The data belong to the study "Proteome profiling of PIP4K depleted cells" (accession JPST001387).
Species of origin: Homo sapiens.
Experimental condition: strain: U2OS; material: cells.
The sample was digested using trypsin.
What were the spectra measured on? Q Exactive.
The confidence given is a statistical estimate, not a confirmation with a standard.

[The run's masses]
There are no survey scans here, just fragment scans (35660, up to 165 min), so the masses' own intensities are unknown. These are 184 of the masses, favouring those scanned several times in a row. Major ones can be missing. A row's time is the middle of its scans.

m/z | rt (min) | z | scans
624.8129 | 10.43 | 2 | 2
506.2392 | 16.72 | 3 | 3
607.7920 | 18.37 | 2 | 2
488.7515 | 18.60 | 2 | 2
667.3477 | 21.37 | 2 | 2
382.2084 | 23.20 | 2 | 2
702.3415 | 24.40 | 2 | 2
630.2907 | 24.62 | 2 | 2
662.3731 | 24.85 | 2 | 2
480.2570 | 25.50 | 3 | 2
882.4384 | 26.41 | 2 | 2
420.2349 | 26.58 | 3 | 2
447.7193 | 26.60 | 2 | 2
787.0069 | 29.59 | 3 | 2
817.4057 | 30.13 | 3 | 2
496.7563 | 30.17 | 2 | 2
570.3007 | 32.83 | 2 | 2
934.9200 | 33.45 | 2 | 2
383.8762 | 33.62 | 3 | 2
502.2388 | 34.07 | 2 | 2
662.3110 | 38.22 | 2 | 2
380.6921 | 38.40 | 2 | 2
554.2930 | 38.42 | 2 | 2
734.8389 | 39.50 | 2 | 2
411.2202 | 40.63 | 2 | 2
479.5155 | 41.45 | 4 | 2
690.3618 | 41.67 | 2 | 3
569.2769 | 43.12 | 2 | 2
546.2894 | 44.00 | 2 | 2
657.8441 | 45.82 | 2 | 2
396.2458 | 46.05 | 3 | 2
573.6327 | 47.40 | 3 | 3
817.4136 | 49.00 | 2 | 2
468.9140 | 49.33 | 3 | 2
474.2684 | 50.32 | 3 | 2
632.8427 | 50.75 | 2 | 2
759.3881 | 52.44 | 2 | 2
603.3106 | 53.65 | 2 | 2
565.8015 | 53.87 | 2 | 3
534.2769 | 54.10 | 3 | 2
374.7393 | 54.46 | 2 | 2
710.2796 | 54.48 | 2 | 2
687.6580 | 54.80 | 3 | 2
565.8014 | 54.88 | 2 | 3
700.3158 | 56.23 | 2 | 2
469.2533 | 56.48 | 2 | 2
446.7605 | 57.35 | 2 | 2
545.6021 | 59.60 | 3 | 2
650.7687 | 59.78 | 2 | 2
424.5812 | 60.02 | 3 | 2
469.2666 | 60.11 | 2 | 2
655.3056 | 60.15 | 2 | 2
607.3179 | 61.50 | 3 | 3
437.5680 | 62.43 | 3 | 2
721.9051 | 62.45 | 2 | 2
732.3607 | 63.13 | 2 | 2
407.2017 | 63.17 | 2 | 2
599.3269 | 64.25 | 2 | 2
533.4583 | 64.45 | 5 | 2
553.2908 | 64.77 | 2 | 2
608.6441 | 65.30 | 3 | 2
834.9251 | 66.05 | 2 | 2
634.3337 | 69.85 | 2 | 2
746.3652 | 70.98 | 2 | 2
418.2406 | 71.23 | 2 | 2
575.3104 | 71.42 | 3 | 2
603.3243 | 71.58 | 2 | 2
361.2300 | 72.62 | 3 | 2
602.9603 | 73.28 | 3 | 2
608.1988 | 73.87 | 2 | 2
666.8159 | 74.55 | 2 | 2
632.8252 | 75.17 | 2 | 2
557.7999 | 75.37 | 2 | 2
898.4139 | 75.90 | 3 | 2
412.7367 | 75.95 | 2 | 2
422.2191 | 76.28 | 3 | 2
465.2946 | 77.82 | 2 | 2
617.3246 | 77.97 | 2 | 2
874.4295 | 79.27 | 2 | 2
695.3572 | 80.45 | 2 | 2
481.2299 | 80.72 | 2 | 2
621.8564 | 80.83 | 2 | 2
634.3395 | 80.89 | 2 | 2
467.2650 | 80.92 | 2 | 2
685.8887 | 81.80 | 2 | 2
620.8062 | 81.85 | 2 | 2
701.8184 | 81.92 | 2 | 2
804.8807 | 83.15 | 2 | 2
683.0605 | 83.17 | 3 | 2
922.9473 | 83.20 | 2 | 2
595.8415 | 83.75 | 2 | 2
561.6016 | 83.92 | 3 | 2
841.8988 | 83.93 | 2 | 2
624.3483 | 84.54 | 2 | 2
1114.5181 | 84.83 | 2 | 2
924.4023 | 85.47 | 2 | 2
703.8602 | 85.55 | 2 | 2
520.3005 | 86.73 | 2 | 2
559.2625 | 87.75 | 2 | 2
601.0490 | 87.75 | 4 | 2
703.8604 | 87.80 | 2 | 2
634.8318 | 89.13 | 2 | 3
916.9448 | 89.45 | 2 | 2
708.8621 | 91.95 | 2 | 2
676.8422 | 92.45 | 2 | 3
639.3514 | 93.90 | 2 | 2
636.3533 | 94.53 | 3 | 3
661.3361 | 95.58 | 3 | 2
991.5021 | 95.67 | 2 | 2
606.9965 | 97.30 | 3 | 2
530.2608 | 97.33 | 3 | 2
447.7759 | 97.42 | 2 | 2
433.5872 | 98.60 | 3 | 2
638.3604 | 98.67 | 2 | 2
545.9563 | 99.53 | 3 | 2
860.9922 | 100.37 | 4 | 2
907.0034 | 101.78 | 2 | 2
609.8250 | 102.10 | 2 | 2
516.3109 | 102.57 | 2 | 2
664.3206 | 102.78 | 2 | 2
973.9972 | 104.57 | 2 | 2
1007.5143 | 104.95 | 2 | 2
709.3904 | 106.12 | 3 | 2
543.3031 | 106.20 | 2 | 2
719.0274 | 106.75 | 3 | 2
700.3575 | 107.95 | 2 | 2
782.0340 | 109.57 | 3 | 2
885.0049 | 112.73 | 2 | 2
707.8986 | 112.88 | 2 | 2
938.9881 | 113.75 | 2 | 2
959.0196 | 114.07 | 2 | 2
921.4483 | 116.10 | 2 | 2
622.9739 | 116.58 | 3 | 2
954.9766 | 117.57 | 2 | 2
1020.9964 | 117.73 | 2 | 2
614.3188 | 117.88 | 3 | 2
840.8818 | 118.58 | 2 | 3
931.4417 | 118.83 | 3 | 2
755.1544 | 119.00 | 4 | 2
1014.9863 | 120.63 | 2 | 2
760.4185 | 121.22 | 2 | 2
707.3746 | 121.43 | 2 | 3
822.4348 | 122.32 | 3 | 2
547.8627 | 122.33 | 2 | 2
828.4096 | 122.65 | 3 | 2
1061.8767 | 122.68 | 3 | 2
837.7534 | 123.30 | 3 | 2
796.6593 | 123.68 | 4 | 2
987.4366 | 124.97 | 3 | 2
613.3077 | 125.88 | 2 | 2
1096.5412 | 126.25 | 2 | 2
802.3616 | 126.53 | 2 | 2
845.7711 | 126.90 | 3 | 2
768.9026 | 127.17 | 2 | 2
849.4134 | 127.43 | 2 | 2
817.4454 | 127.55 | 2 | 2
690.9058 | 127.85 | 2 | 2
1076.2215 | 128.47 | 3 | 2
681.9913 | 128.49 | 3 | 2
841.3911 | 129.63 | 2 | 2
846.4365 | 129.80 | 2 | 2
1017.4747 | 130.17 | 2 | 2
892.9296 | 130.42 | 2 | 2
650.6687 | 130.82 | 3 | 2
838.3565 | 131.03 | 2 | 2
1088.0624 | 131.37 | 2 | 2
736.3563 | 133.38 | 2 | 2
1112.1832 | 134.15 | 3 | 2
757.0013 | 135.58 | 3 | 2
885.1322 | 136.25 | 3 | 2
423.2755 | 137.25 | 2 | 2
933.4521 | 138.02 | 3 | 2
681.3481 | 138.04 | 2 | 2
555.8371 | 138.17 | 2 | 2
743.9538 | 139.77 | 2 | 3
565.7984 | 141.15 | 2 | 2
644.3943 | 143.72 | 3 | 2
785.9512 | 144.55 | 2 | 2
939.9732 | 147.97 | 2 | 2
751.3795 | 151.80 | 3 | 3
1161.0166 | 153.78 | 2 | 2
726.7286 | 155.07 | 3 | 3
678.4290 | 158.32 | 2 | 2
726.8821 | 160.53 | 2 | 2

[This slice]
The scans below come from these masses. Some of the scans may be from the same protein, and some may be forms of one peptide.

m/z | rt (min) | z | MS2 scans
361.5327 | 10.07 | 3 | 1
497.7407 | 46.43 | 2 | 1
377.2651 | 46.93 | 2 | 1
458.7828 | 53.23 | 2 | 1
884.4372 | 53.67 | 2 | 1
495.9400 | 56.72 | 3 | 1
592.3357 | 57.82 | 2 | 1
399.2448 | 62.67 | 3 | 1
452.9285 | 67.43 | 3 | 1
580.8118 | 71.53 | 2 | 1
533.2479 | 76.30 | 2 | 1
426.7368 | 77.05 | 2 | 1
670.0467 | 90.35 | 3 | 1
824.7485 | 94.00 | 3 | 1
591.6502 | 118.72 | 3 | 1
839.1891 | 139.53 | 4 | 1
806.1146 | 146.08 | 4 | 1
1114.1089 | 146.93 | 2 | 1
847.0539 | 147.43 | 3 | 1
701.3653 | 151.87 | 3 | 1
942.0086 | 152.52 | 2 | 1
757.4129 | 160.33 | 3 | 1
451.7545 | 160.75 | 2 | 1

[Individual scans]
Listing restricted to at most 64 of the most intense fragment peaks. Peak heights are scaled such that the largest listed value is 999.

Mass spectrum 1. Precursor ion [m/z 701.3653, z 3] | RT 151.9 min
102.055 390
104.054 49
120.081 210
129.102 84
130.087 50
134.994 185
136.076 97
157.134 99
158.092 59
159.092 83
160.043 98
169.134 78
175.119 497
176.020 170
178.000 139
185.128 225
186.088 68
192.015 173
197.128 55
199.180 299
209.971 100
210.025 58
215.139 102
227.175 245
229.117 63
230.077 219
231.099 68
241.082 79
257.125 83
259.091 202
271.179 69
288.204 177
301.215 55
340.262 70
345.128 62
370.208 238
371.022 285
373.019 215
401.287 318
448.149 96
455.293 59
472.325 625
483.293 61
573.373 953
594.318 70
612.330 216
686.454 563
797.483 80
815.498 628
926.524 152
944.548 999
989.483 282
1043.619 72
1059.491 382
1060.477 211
Leading candidate: LAGQLESMNDVEELTALLR, 0.99
Assignments: 102.055 immonium E; 104.054 immonium M; 157.134 a2; 158.092 y1-NH3; 175.119 y1; 185.128 b2; 186.088 int(GQ); 197.128 int(LT-H2O); 199.180 int(LL-CO); 215.139 int(LT); 227.175 int(LL); 229.117 int(VE); 230.077 int(ND); 231.099 int(EE-CO); 241.082 int(EE-H2O); 257.125 int(AGQ); 259.091 int(EE); 271.179 y2-NH3; 288.204 y2; 370.208 b4; 401.287 y3; 448.149 int(SMND); 455.293 y4-NH3; 472.325 y4; 483.293 b5; 573.373 y5; 594.318 b6-H2O; 612.330 b6; 686.454 y6; 797.483 y7-H2O; 815.498 y7; 926.524 y8-H2O; 944.548 y8; 1043.619 y9; 1059.491 b10

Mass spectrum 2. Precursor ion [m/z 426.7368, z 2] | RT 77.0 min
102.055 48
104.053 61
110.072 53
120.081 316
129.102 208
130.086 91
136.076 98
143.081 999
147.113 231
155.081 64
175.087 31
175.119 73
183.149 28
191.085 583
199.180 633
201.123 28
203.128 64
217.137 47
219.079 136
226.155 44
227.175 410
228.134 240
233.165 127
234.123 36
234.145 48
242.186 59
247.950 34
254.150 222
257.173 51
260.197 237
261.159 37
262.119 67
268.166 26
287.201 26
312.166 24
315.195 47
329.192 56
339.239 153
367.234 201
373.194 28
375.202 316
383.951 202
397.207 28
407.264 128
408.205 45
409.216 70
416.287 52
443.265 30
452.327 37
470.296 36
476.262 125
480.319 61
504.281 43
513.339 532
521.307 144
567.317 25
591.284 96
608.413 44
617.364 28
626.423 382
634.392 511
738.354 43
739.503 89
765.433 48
Leading candidate: SMLNFLK, 0.99
Assignments: 104.053 immonium M; 120.081 immonium F; 129.102 y1-H2O; 130.086 y1-NH3; 147.113 y1; 191.085 a2; 219.079 b2; 242.186 y2-H2O; 260.197 y2; 261.159 y4 2+; 375.202 int(LNF); 407.264 y3; 504.281 y4-NH3; 521.307 y4; 617.364 y5-NH3; 634.392 y5; 765.433 y6
Apparently also in the isolation window: LLLPGVIK/2 at m/z 426.80, with 227.175 b2; 416.287 y4; 513.339 y5; 626.423 y6; 739.503 y7

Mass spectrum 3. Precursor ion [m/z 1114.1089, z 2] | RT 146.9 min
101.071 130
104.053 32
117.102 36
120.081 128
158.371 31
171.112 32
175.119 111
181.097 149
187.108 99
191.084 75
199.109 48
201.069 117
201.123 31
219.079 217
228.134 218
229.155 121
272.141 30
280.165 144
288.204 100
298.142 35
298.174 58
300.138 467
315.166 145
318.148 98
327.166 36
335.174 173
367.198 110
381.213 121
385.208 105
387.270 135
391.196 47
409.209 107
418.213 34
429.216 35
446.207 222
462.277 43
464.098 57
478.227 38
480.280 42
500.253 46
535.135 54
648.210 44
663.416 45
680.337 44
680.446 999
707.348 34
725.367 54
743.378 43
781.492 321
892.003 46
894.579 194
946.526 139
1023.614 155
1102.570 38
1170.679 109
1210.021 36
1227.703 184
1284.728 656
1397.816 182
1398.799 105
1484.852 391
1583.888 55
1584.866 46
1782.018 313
Leading candidate: MSVQPTVSLGGFEITPPVVLR, 0.99
Assignments: 101.071 immonium Q; 104.053 immonium M; 120.081 immonium F; 171.112 int(LG); 175.119 y1; 181.097 int(PT-H2O); 187.108 int(SV); 191.084 a2; 199.109 int(PT); 201.069 b2-H2O; 201.123 int(TV); 219.079 b2; 228.134 int(VQ); 280.165 int(PTV-H2O); 288.204 y2; 298.174 int(PTV); 300.138 b3-H2O; 315.166 int(SVQ); 318.148 b3; 327.166 int(QPT); 385.208 int(PTVS); 387.270 y3; 418.213 a4; 446.207 b4; 663.416 y6-NH3; 680.446 y6; 725.367 b7-H2O; 743.378 b7; 781.492 y7; 894.579 y8; 946.526 y18-H2O 2+; 1023.614 y9; 1170.679 y10; 1227.703 y11; 1284.728 y12; 1397.816 y13; 1484.852 y14; 1782.018 y17

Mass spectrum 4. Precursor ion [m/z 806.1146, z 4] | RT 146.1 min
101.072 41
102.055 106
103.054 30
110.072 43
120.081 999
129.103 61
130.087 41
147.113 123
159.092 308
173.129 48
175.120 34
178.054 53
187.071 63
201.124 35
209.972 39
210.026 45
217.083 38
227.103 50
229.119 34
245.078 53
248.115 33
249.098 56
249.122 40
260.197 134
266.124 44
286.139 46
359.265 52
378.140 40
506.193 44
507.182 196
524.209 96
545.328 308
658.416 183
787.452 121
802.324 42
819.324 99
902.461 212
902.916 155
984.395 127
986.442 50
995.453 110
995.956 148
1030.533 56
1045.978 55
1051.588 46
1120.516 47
Leading candidate: QHEEPESFFTWFTDHSDAGADELGEVIK, 0.90
Assignments: 101.072 a1; 102.055 immonium E; 110.072 immonium H; 120.081 immonium F; 129.103 y1-H2O; 130.087 y1-NH3; 147.113 y1; 159.092 immonium W; 187.071 int(DA); 201.124 int(EV-CO); 217.083 int(ES); 227.103 int(EP); 229.119 int(EV); 245.078 int(DE); 248.115 b2-H2O; 249.098 b2-NH3; 249.122 int(FT); 260.197 y2; 266.124 b2; 286.139 int(GEV); 359.265 y3; 378.140 b3-NH3; 506.193 b4-H2O; 507.182 b4-NH3; 524.209 b4; 545.328 y5; 658.416 y6; 787.452 y7; 819.324 b7-H2O; 984.395 b8; 986.442 y18-H2O 2+; 995.453 y18 2+; 995.956 y18 2+ isotope; 1030.533 y10; 1045.978 y19 2+

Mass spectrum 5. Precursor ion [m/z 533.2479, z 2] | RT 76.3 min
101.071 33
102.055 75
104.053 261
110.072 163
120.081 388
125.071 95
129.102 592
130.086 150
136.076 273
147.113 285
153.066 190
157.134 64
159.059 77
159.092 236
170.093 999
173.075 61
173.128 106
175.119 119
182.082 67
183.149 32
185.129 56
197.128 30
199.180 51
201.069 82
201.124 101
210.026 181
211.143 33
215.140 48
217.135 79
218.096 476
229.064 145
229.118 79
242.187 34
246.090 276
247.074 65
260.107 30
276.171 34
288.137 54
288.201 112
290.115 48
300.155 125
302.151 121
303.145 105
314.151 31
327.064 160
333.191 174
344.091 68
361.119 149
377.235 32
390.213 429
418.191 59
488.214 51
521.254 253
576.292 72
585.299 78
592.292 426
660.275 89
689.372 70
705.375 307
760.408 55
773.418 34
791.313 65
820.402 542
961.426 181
Leading candidate: NMDIAMGWK, 0.99
Assignments: 104.053 immonium M; 129.102 y1-H2O; 130.086 y1-NH3; 147.113 y1; 157.134 int(IA-CO); 159.092 immonium W; 185.129 int(IA); 201.124 int(DI-CO); 218.096 a2; 229.064 b2-NH3; 229.118 int(DI); 246.090 b2; 247.074 int(MD); 260.107 int(AMG); 288.137 y5-NH3 2+; 300.155 int(DIA); 333.191 y2; 344.091 b3-NH3; 361.119 b3; 390.213 y3; 521.254 y4; 592.292 y5; 705.375 y6; 820.402 y7

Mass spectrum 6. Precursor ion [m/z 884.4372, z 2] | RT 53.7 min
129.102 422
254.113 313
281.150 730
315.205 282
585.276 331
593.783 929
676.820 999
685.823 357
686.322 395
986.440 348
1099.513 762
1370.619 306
Leading candidate: KVSPESNEDISTTVVY, 0.90
Assignments: 281.150 y2; 315.205 b3; 585.276 b11-NH3 2+; 593.783 b11 2+; 685.823 b13-H2O 2+; 686.322 b13-NH3 2+; 986.440 b9; 1099.513 b10

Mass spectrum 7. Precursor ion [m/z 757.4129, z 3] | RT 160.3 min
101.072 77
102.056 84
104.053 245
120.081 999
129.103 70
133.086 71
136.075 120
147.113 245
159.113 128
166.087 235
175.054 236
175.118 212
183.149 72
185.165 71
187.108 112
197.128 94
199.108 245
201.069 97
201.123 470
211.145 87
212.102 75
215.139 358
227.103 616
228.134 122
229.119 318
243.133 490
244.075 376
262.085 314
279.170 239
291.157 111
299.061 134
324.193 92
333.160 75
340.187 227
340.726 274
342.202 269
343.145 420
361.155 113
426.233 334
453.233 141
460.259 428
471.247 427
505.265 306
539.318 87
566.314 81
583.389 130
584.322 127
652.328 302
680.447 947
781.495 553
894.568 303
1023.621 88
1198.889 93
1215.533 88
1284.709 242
Against scan 3, this peptide measures about 43.01 Da heavier. Recurring here: scan 3's y1, y6, y7, y8, y9 and y12. Moved by the same mass: that scan's b2 to 262.085, b3 to 361.155.
Leading candidate: [+43.0058]-MSVQPTVSLGGFEITPPVVLR, 0.90
Assignments: 101.072 immonium Q; 102.056 immonium E; 104.053 immonium M; 120.081 immonium F; 159.113 int(SV-CO); 175.054 b1; 175.118 y1; 187.108 int(SV); 197.128 int(PV); 199.108 int(PT); 201.123 int(TV); 215.139 int(IT); 228.134 int(VQ); 243.133 int(EI); 244.075 b2-H2O; 262.085 b2; 333.160 a3; 340.726 y6 2+; 343.145 b3-H2O; 361.155 b3; 426.233 int(VQPT); 583.389 y5; 680.447 y6; 781.495 y7; 894.568 y8; 1023.621 y9; 1284.709 y12

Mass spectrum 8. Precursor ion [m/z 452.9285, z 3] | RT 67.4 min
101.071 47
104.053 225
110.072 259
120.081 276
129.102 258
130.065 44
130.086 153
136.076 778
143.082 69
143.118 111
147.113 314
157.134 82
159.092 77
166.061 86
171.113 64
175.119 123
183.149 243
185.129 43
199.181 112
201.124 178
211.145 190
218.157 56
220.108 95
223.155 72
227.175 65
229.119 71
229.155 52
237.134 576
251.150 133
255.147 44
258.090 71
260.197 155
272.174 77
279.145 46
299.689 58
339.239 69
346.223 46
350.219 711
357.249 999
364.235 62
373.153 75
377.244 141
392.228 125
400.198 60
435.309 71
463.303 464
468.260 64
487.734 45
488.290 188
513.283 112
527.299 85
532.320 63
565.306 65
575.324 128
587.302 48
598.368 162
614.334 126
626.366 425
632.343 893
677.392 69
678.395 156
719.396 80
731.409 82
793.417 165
Leading candidate: VHILYVGSMPLK, 0.99
Assignments: 104.053 immonium M; 110.072 immonium H; 129.102 y1-H2O; 130.086 y1-NH3; 136.076 immonium Y; 147.113 y1; 183.149 int(PL-CO); 199.181 int(IL-CO); 211.145 int(PL); 223.155 int(HI-CO); 227.175 int(IL); 237.134 b2; 251.150 int(HI); 260.197 y2; 339.239 y3-H2O; 350.219 b3; 357.249 y3; 364.235 int(HIL); 373.153 int(GSMP); 435.309 a4; 463.303 b4; 488.290 y4; 527.299 int(HILY); 575.324 y5; 598.368 a5; 614.334 y6-H2O; 626.366 b5; 632.343 y6; 731.409 y7

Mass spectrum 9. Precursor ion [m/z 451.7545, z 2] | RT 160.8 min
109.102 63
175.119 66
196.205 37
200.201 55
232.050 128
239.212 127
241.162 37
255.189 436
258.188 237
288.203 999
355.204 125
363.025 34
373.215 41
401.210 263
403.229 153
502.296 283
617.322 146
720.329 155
Leading candidate: AKSNVDLR, 0.99
Assignments: 175.119 y1; 288.203 y2; 401.210 b4; 403.229 y3; 502.296 y4

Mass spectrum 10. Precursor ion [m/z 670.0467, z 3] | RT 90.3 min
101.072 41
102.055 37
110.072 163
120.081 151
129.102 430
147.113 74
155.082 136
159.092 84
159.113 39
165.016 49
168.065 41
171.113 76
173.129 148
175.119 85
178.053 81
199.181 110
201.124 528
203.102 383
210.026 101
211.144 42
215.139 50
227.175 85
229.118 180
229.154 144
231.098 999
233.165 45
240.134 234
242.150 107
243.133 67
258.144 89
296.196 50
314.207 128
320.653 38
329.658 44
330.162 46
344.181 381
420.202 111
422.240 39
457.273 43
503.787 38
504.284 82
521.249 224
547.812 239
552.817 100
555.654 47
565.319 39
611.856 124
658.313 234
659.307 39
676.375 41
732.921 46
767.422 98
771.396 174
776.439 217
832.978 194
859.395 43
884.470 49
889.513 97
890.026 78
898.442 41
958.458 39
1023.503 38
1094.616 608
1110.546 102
Leading candidate: TEILSLEKPLLLHTGMGR, 0.99
Assignments: 102.055 immonium E; 110.072 immonium H; 173.129 int(LS-CO); 175.119 y1; 199.181 int(IL-CO); 201.124 int(LS); 203.102 a2; 211.144 int(PL); 215.139 int(EI-CO); 227.175 int(IL); 231.098 b2; 240.134 int(EK-H2O); 243.133 int(EI); 258.144 int(EK); 296.196 int(ILS-H2O); 314.207 int(ILS); 320.653 y6-H2O 2+; 329.658 y6 2+; 344.181 b3; 420.202 y4; 457.273 b4; 521.249 y5; 547.812 y10 2+; 555.654 y15 3+; 611.856 y11 2+; 658.313 y6; 676.375 y12 2+; 732.921 y13 2+; 767.422 y14-H2O 2+; 771.396 y7; 776.439 y14 2+; 832.978 y15 2+; 884.470 y8; 889.513 y16 2+; 1094.616 y10

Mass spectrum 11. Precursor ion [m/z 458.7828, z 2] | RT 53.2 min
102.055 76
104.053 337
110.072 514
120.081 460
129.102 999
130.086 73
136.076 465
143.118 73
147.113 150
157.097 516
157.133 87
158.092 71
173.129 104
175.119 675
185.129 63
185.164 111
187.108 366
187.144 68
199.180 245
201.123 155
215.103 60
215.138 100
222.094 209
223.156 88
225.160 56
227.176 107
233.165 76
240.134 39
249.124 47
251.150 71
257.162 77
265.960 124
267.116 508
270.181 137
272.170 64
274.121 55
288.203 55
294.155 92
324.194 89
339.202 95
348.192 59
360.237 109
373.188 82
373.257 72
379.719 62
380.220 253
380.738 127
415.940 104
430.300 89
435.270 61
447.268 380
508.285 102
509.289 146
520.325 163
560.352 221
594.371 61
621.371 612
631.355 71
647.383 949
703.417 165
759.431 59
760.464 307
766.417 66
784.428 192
Leading candidate: [+43.0058]-LLSISGKR, 0.90
Assignments: 129.102 a1; 157.097 b1; 158.092 y1-NH3; 175.119 y1; 270.181 b2; 324.194 y6 2+; 339.202 b3-H2O; 360.237 y3; 380.738 y7 2+; 447.268 y4; 560.352 y5; 647.383 y6; 760.464 y7

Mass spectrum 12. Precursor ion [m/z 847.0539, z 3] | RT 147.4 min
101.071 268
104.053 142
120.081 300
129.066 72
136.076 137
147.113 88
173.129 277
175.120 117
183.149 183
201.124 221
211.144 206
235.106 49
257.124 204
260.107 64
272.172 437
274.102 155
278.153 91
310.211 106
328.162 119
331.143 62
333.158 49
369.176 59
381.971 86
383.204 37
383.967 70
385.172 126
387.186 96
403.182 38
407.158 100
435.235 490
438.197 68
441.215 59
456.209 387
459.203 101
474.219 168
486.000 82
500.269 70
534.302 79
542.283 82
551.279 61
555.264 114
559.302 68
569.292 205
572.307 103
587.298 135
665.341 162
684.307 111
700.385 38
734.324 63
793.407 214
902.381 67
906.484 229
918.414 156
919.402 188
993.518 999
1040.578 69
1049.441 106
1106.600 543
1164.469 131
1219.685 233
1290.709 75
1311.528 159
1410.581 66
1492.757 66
Leading candidate: GAQAMQFGQPLVFDMAYENYMK, 0.99
Assignments: 101.071 a2; 104.053 immonium M; 120.081 immonium F; 129.066 b2; 136.076 immonium Y; 147.113 y1; 257.124 b3; 278.153 y2; 310.211 int(PLV); 328.162 b4; 331.143 int(QAM); 333.158 int(QFG); 407.158 int(YEN); 441.215 y3; 459.203 b5; 555.264 y4; 572.307 int(PLVFD); 684.307 y5; 734.324 b7; 902.381 b9-NH3; 918.414 y7; 919.402 b9; 1049.441 y8; 1164.469 y9; 1311.528 y10; 1410.581 y11
Apparently also in the isolation window: SLSDALISLQMVYPR/2 at m/z 846.95, with 175.120 y1; 201.124 b2; 272.172 y2; 403.182 b4; 435.235 y3; 474.219 b5; 534.302 y4; 665.341 y5; 700.385 b7; 793.407 y6; 906.484 y7; 993.518 y8; 1106.600 y9; 1219.685 y10

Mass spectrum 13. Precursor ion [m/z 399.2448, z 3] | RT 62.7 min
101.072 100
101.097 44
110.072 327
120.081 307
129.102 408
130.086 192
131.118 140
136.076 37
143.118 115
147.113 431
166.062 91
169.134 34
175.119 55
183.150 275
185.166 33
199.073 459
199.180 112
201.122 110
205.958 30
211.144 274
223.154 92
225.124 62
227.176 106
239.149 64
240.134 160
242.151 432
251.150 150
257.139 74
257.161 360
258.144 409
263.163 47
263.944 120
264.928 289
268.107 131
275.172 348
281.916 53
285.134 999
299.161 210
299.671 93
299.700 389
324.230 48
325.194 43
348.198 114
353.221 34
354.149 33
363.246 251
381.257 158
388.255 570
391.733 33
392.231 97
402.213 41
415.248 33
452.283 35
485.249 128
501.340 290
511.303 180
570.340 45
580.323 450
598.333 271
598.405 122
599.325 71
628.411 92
Leading candidate: FHLISPLIQK, 0.99
Assignments: 101.072 immonium Q; 110.072 immonium H; 120.081 immonium F; 129.102 y1-H2O; 130.086 y1-NH3; 147.113 y1; 183.150 int(PL-CO); 199.180 int(LI-CO); 201.122 int(IS); 211.144 int(PL); 223.154 int(HL-CO); 227.176 int(LI); 242.151 int(IQ); 251.150 int(HL); 257.139 a2; 257.161 y2-H2O; 258.144 y2-NH3; 275.172 y2; 285.134 b2; 299.671 b5 2+; 299.700 y5 2+; 324.230 int(PLI); 348.198 b6 2+; 388.255 y3; 501.340 y4; 511.303 b4; 570.340 a5; 580.323 b5-H2O; 598.333 b5

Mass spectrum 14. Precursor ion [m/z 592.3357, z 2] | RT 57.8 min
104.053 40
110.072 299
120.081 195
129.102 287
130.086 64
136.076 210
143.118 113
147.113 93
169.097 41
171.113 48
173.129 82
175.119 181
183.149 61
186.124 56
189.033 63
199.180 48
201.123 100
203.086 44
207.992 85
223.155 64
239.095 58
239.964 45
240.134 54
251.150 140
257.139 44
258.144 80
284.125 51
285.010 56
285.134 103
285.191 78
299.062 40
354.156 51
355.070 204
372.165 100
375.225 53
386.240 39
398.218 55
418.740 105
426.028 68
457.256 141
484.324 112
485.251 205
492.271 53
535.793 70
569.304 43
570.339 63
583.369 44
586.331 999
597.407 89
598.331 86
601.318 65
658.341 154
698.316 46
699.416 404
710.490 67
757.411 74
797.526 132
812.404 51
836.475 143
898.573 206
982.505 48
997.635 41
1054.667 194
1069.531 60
Leading candidate: ISFHLPINSR, 0.99
Assignments: 110.072 immonium H; 120.081 immonium F; 173.129 a2; 175.119 y1; 201.123 b2; 223.155 int(HL-CO); 251.150 int(HL); 257.139 int(FH-CO); 285.134 int(FH); 354.156 int(SFH-H2O); 372.165 int(SFH); 398.218 int(FHL); 418.740 y7 2+; 457.256 a4; 485.251 b4; 492.271 y8 2+; 535.793 y9 2+; 569.304 y5-NH3; 570.339 a5; 586.331 y5; 598.331 b5; 699.416 y6; 836.475 y7

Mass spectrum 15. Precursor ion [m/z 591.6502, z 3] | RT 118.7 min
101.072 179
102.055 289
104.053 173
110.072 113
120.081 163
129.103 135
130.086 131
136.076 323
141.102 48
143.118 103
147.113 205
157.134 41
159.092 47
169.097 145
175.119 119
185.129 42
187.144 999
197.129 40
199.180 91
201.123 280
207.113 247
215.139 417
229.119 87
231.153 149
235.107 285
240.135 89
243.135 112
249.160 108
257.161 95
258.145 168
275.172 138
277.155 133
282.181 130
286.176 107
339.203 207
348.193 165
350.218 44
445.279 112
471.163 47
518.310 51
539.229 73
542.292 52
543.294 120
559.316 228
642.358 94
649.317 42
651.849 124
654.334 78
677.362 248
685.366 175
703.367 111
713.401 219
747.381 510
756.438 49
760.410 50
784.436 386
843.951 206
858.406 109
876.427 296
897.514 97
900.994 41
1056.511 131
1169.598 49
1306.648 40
Leading candidate: VPLQGFAALEGMNGIQK, 0.99
Assignments: 101.072 immonium Q; 102.055 immonium E; 104.053 immonium M; 120.081 immonium F; 129.103 y1-H2O; 130.086 y1-NH3; 147.113 y1; 197.129 b2; 257.161 y2-H2O; 258.145 y2-NH3; 275.172 y2; 339.203 int(PLQ); 445.279 y4; 542.292 y5-NH3; 543.294 int(PLQGF); 559.316 y5; 642.358 b6; 713.401 b7; 747.381 y7; 756.438 a8; 784.436 b8; 858.406 y8-H2O; 876.427 y8; 897.514 b9

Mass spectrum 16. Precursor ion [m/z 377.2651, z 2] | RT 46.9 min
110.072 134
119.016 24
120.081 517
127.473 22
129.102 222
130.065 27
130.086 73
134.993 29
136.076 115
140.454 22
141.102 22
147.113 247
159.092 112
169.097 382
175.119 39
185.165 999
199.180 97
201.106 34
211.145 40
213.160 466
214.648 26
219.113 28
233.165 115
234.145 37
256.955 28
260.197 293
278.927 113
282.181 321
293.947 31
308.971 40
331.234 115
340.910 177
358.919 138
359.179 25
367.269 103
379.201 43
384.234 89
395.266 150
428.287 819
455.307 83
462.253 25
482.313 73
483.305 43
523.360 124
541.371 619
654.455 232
Leading candidate: VLLPAIK, 0.50; alternatively VLIPALK, 0.50
Assignments, taking the likeliest candidate: 129.102 y1-H2O; 130.086 y1-NH3; 141.102 int(PA-CO); 147.113 y1; 169.097 int(PA); 185.165 a2; 211.145 int(LP); 213.160 b2; 214.648 y4 2+; 260.197 y2; 282.181 int(LPA); 331.234 y3; 395.266 int(LLPA); 428.287 y4; 541.371 y5; 654.455 y6

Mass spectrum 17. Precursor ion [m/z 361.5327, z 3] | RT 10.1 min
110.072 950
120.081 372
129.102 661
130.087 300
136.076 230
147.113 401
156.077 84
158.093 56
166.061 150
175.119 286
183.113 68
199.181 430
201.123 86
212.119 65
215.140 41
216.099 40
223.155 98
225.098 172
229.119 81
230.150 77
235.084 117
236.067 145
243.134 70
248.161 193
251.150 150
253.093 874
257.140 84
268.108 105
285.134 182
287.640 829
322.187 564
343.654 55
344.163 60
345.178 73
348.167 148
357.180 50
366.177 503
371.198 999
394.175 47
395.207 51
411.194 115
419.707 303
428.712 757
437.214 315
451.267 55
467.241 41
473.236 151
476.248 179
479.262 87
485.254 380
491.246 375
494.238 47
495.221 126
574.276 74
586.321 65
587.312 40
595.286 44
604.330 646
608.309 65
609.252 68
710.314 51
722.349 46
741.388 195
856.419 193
Leading candidate: LIDHLENTK, 0.99
Assignments: 110.072 immonium H; 129.102 y1-H2O; 130.087 y1-NH3; 147.113 y1; 199.181 a2; 201.123 int(ID-CO); 215.140 int(LE-CO); 216.099 int(NT); 223.155 int(HL-CO); 225.098 int(DH-CO); 229.119 int(ID); 230.150 y2-H2O; 243.134 int(LE); 248.161 y2; 251.150 int(HL); 253.093 int(DH); 345.178 y3-NH3; 357.180 int(LEN); 366.177 int(IDH); 371.198 y6 2+; 419.707 y7-H2O 2+; 428.712 y7 2+; 451.267 a4; 473.236 y4-H2O; 476.248 y8-H2O 2+; 479.262 b4; 485.254 y8 2+; 491.246 y4; 494.238 int(HLEN); 495.221 int(DHLE); 586.321 y5-H2O; 604.330 y5; 741.388 y6; 856.419 y7

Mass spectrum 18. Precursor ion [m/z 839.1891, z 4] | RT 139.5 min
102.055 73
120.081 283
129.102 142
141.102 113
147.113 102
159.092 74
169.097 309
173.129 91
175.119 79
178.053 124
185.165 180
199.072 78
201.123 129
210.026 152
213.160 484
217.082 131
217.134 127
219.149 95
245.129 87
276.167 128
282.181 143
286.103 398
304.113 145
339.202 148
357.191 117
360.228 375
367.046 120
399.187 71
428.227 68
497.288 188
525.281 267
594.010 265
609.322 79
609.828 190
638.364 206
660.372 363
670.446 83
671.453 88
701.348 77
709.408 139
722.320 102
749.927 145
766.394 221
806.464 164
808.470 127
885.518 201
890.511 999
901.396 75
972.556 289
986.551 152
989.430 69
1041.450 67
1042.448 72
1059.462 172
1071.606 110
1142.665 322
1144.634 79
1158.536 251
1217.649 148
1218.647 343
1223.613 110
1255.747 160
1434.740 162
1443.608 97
Leading candidate: GSNMFNHLSAVSESIPALGWIAVSPKPGPYVK, 0.90
Assignments: 102.055 immonium E; 120.081 immonium F; 129.102 y1-H2O; 141.102 int(PA-CO); 147.113 y1; 159.092 immonium W; 169.097 int(PA); 173.129 int(LS-CO); 199.072 int(SE-H2O); 201.123 int(LS); 217.082 int(SE); 282.181 int(IPA); 286.103 int(SES-H2O); 304.113 int(SES); 339.202 int(PALG); 357.191 int(LGW); 428.227 int(ALGW); 525.281 int(PALGW); 594.010 y17 3+; 638.364 int(PALGWI); 660.372 y6; 722.320 b14-H2O 2+; 749.927 y14 2+; 806.464 y15 2+; 885.518 y8; 890.511 y17 2+; 901.396 b8; 972.556 y9; 1041.450 b10-H2O; 1042.448 b10-NH3; 1059.462 b10; 1071.606 y10; 1142.665 y11; 1158.536 b11; 1218.647 y24-NH3 2+; 1255.747 y12; 1443.608 b14-H2O

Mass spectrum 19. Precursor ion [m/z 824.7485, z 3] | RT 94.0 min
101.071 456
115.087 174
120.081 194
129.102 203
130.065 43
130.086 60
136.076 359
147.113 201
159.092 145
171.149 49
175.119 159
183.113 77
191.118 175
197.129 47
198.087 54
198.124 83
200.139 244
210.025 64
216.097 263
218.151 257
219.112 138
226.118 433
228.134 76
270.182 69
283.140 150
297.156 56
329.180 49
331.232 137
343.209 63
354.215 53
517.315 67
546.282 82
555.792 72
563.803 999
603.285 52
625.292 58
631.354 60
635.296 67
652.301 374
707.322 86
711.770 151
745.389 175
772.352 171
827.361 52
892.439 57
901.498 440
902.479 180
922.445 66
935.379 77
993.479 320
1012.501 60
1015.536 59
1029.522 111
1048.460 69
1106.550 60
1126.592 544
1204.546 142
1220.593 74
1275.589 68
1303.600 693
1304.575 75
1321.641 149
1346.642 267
Leading candidate: VGIYSPHTAYDAAPQGVNNWLAK, 0.99
Assignments: 101.071 immonium Q; 129.102 a2; 130.086 y1-NH3; 136.076 immonium Y; 147.113 y1; 159.092 immonium W; 198.124 int(PQ-CO); 200.139 y2-H2O; 218.151 y2; 226.118 int(PQ); 270.182 b3; 283.140 int(PQG); 297.156 int(APQ); 331.232 y3; 517.315 y4; 563.803 y10 2+; 631.354 y5; 745.389 y6; 901.498 y8; 1012.501 y9-NH3; 1126.592 y10; 1204.546 b11; 1275.589 b12; 1346.642 b13

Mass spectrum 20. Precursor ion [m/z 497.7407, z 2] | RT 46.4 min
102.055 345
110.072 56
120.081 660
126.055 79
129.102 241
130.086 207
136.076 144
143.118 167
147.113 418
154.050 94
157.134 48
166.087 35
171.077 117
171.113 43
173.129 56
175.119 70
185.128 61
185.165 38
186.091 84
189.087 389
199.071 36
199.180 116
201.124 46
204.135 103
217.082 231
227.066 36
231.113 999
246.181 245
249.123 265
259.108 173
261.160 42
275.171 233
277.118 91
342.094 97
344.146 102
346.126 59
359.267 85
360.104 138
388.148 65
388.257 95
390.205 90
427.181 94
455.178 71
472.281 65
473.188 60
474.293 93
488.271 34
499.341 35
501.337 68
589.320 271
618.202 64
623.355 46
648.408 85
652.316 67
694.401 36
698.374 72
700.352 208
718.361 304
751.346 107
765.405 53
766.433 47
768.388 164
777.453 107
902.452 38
Leading candidate: EFEDDLVK, 0.99
Assignments: 102.055 a1; 120.081 immonium F; 129.102 y1-H2O; 130.086 y1-NH3; 147.113 y1; 246.181 y2; 249.123 a2; 259.108 b2-H2O; 277.118 b2; 342.094 int(EDD-H2O); 344.146 int(DDL); 359.267 y3; 360.104 int(EDD); 388.148 b3-H2O; 473.188 int(EDDL); 474.293 y4; 589.320 y5; 618.202 b5-H2O; 700.352 y6-H2O; 718.361 y6

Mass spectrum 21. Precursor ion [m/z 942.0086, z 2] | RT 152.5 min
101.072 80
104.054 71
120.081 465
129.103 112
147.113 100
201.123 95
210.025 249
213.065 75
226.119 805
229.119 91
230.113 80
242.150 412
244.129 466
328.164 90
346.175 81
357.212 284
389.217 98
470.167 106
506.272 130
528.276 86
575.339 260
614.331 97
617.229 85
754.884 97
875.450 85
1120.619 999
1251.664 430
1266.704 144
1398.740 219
Leading candidate: GSVLQFMPFTTVSELVK, 0.90
Assignments: 101.072 immonium Q; 104.054 immonium M; 120.081 immonium F; 129.103 y1-H2O; 147.113 y1; 201.123 int(TV); 226.119 b3-H2O; 242.150 int(LQ); 244.129 b3; 328.164 int(PFT-H2O); 346.175 int(PFT); 357.212 b4; 389.217 int(LQF); 575.339 y5; 614.331 b6-H2O; 1120.619 y10; 1251.664 y11; 1398.740 y12

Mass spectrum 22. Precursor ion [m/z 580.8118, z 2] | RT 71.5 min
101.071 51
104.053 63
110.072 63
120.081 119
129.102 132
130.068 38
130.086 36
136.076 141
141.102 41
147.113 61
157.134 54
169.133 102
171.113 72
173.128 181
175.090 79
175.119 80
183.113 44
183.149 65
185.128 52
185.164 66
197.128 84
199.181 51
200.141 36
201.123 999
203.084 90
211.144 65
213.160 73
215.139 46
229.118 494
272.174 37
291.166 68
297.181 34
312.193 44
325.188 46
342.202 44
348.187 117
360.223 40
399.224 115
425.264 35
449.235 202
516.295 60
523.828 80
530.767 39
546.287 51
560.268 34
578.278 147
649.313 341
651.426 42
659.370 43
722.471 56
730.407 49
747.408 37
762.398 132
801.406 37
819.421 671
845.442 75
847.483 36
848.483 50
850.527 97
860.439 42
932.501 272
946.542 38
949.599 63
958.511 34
Leading candidate: DIIGLAETGSGK, 0.99
Assignments: 129.102 y1-H2O; 130.086 y1-NH3; 147.113 y1; 157.134 int(LA-CO); 171.113 int(IG); 185.128 int(LA); 201.123 a2; 229.118 b2; 291.166 y3; 342.202 b3; 348.187 y4; 399.224 b4; 449.235 y5; 560.268 y6-H2O; 578.278 y6; 649.313 y7; 762.398 y8; 801.406 y9-H2O; 819.421 y9; 932.501 y10

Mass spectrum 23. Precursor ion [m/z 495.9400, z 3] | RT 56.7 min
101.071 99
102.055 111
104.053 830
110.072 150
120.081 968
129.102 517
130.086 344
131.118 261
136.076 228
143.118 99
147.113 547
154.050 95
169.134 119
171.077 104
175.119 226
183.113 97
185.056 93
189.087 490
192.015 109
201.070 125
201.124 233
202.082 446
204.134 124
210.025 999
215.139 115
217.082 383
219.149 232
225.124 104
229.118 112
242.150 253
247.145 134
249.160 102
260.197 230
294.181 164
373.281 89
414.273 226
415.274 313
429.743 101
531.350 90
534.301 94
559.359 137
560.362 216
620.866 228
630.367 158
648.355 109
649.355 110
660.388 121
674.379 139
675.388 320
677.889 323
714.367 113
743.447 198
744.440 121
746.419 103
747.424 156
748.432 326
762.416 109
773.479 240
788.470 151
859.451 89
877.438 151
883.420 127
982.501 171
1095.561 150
Leading candidate: MNSDRVPDVVLIK, 0.90
Assignments: 104.053 immonium M; 129.102 y1-H2O; 130.086 y1-NH3; 147.113 y1; 260.197 y2; 373.281 y3; 620.866 y11 2+; 677.889 y12 2+

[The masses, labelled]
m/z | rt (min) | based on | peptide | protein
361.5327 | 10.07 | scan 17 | LIDHLENTK | DDX47
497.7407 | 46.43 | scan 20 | EFEDDLVK | RNMT
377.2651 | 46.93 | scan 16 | VLLPAIK (I or L uncertain) | HEATR1 (or a close relative)
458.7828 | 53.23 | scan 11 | [+43.0058]-LLSISGKR | NPM1
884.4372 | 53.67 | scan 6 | KVSPESNEDISTTVVY | GLS
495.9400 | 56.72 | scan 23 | MNSDRVPDVVLIK | NMD3
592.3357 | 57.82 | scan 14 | ISFHLPINSR | TMED10
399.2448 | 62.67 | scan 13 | FHLISPLIQK | NRDC
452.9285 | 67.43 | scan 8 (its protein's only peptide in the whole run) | VHILYVGSMPLK | EXOSC1 (rests on one peptide)
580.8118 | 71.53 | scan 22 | DIIGLAETGSGK | DDX47
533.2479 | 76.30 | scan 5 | NMDIAMGWK | TRMT10C
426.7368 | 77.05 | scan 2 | SMLNFLK | HUWE1
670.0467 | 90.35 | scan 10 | TEILSLEKPLLLHTGMGR | NIF3L1
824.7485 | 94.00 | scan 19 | VGIYSPHTAYDAAPQGVNNWLAK | NIF3L1
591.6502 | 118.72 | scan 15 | VPLQGFAALEGMNGIQK | HUWE1
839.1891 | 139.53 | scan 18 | GSNMFNHLSAVSESIPALGWIAVSPKPGPYVK | CAP2
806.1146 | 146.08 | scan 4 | QHEEPESFFTWFTDHSDAGADELGEVIK | SET
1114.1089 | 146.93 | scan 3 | MSVQPTVSLGGFEITPPVVLR | NPM1
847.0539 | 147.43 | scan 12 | GAQAMQFGQPLVFDMAYENYMK | TRMT10C
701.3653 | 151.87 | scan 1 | LAGQLESMNDVEELTALLR | SMTN
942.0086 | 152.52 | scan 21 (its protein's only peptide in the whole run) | GSVLQFMPFTTVSELVK | MED24 (rests on one peptide)
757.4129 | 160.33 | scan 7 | [+43.0058]-MSVQPTVSLGGFEITPPVVLR | NPM1
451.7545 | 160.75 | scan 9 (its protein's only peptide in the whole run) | AKSNVDLR | KCNA5 (rests on one peptide)

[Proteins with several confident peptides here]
- Scans 2 and 15: 2 peptides of E3 ubiquitin-protein ligase HUWE1 (HUWE1, Q7Z6Z7). These scans cover residues 510-516 and 4306-4322 of its 4374 residues.
- Scans 3, 7 and 11: 2 peptides of Nucleophosmin (NPM1, P06748). These scans cover residues 81-101 and 135-142 of its 294 residues.
- Scans 5 and 12: 2 peptides of tRNA methyltransferase 10 homolog C (TRMT10C, Q7L0Y3). These scans cover residues 186-216 of its 403 residues.
- Scans 10 and 19: 2 peptides of NIF3-like protein 1 (NIF3L1, Q9GZT8). These scans cover residues 121-143 and 235-252 of its 377 residues.
- Scans 17 and 22: 2 peptides of Probable ATP-dependent RNA helicase DDX47 (DDX47, Q9H0S4). These scans cover residues 63-74 and 153-161 of its 455 residues.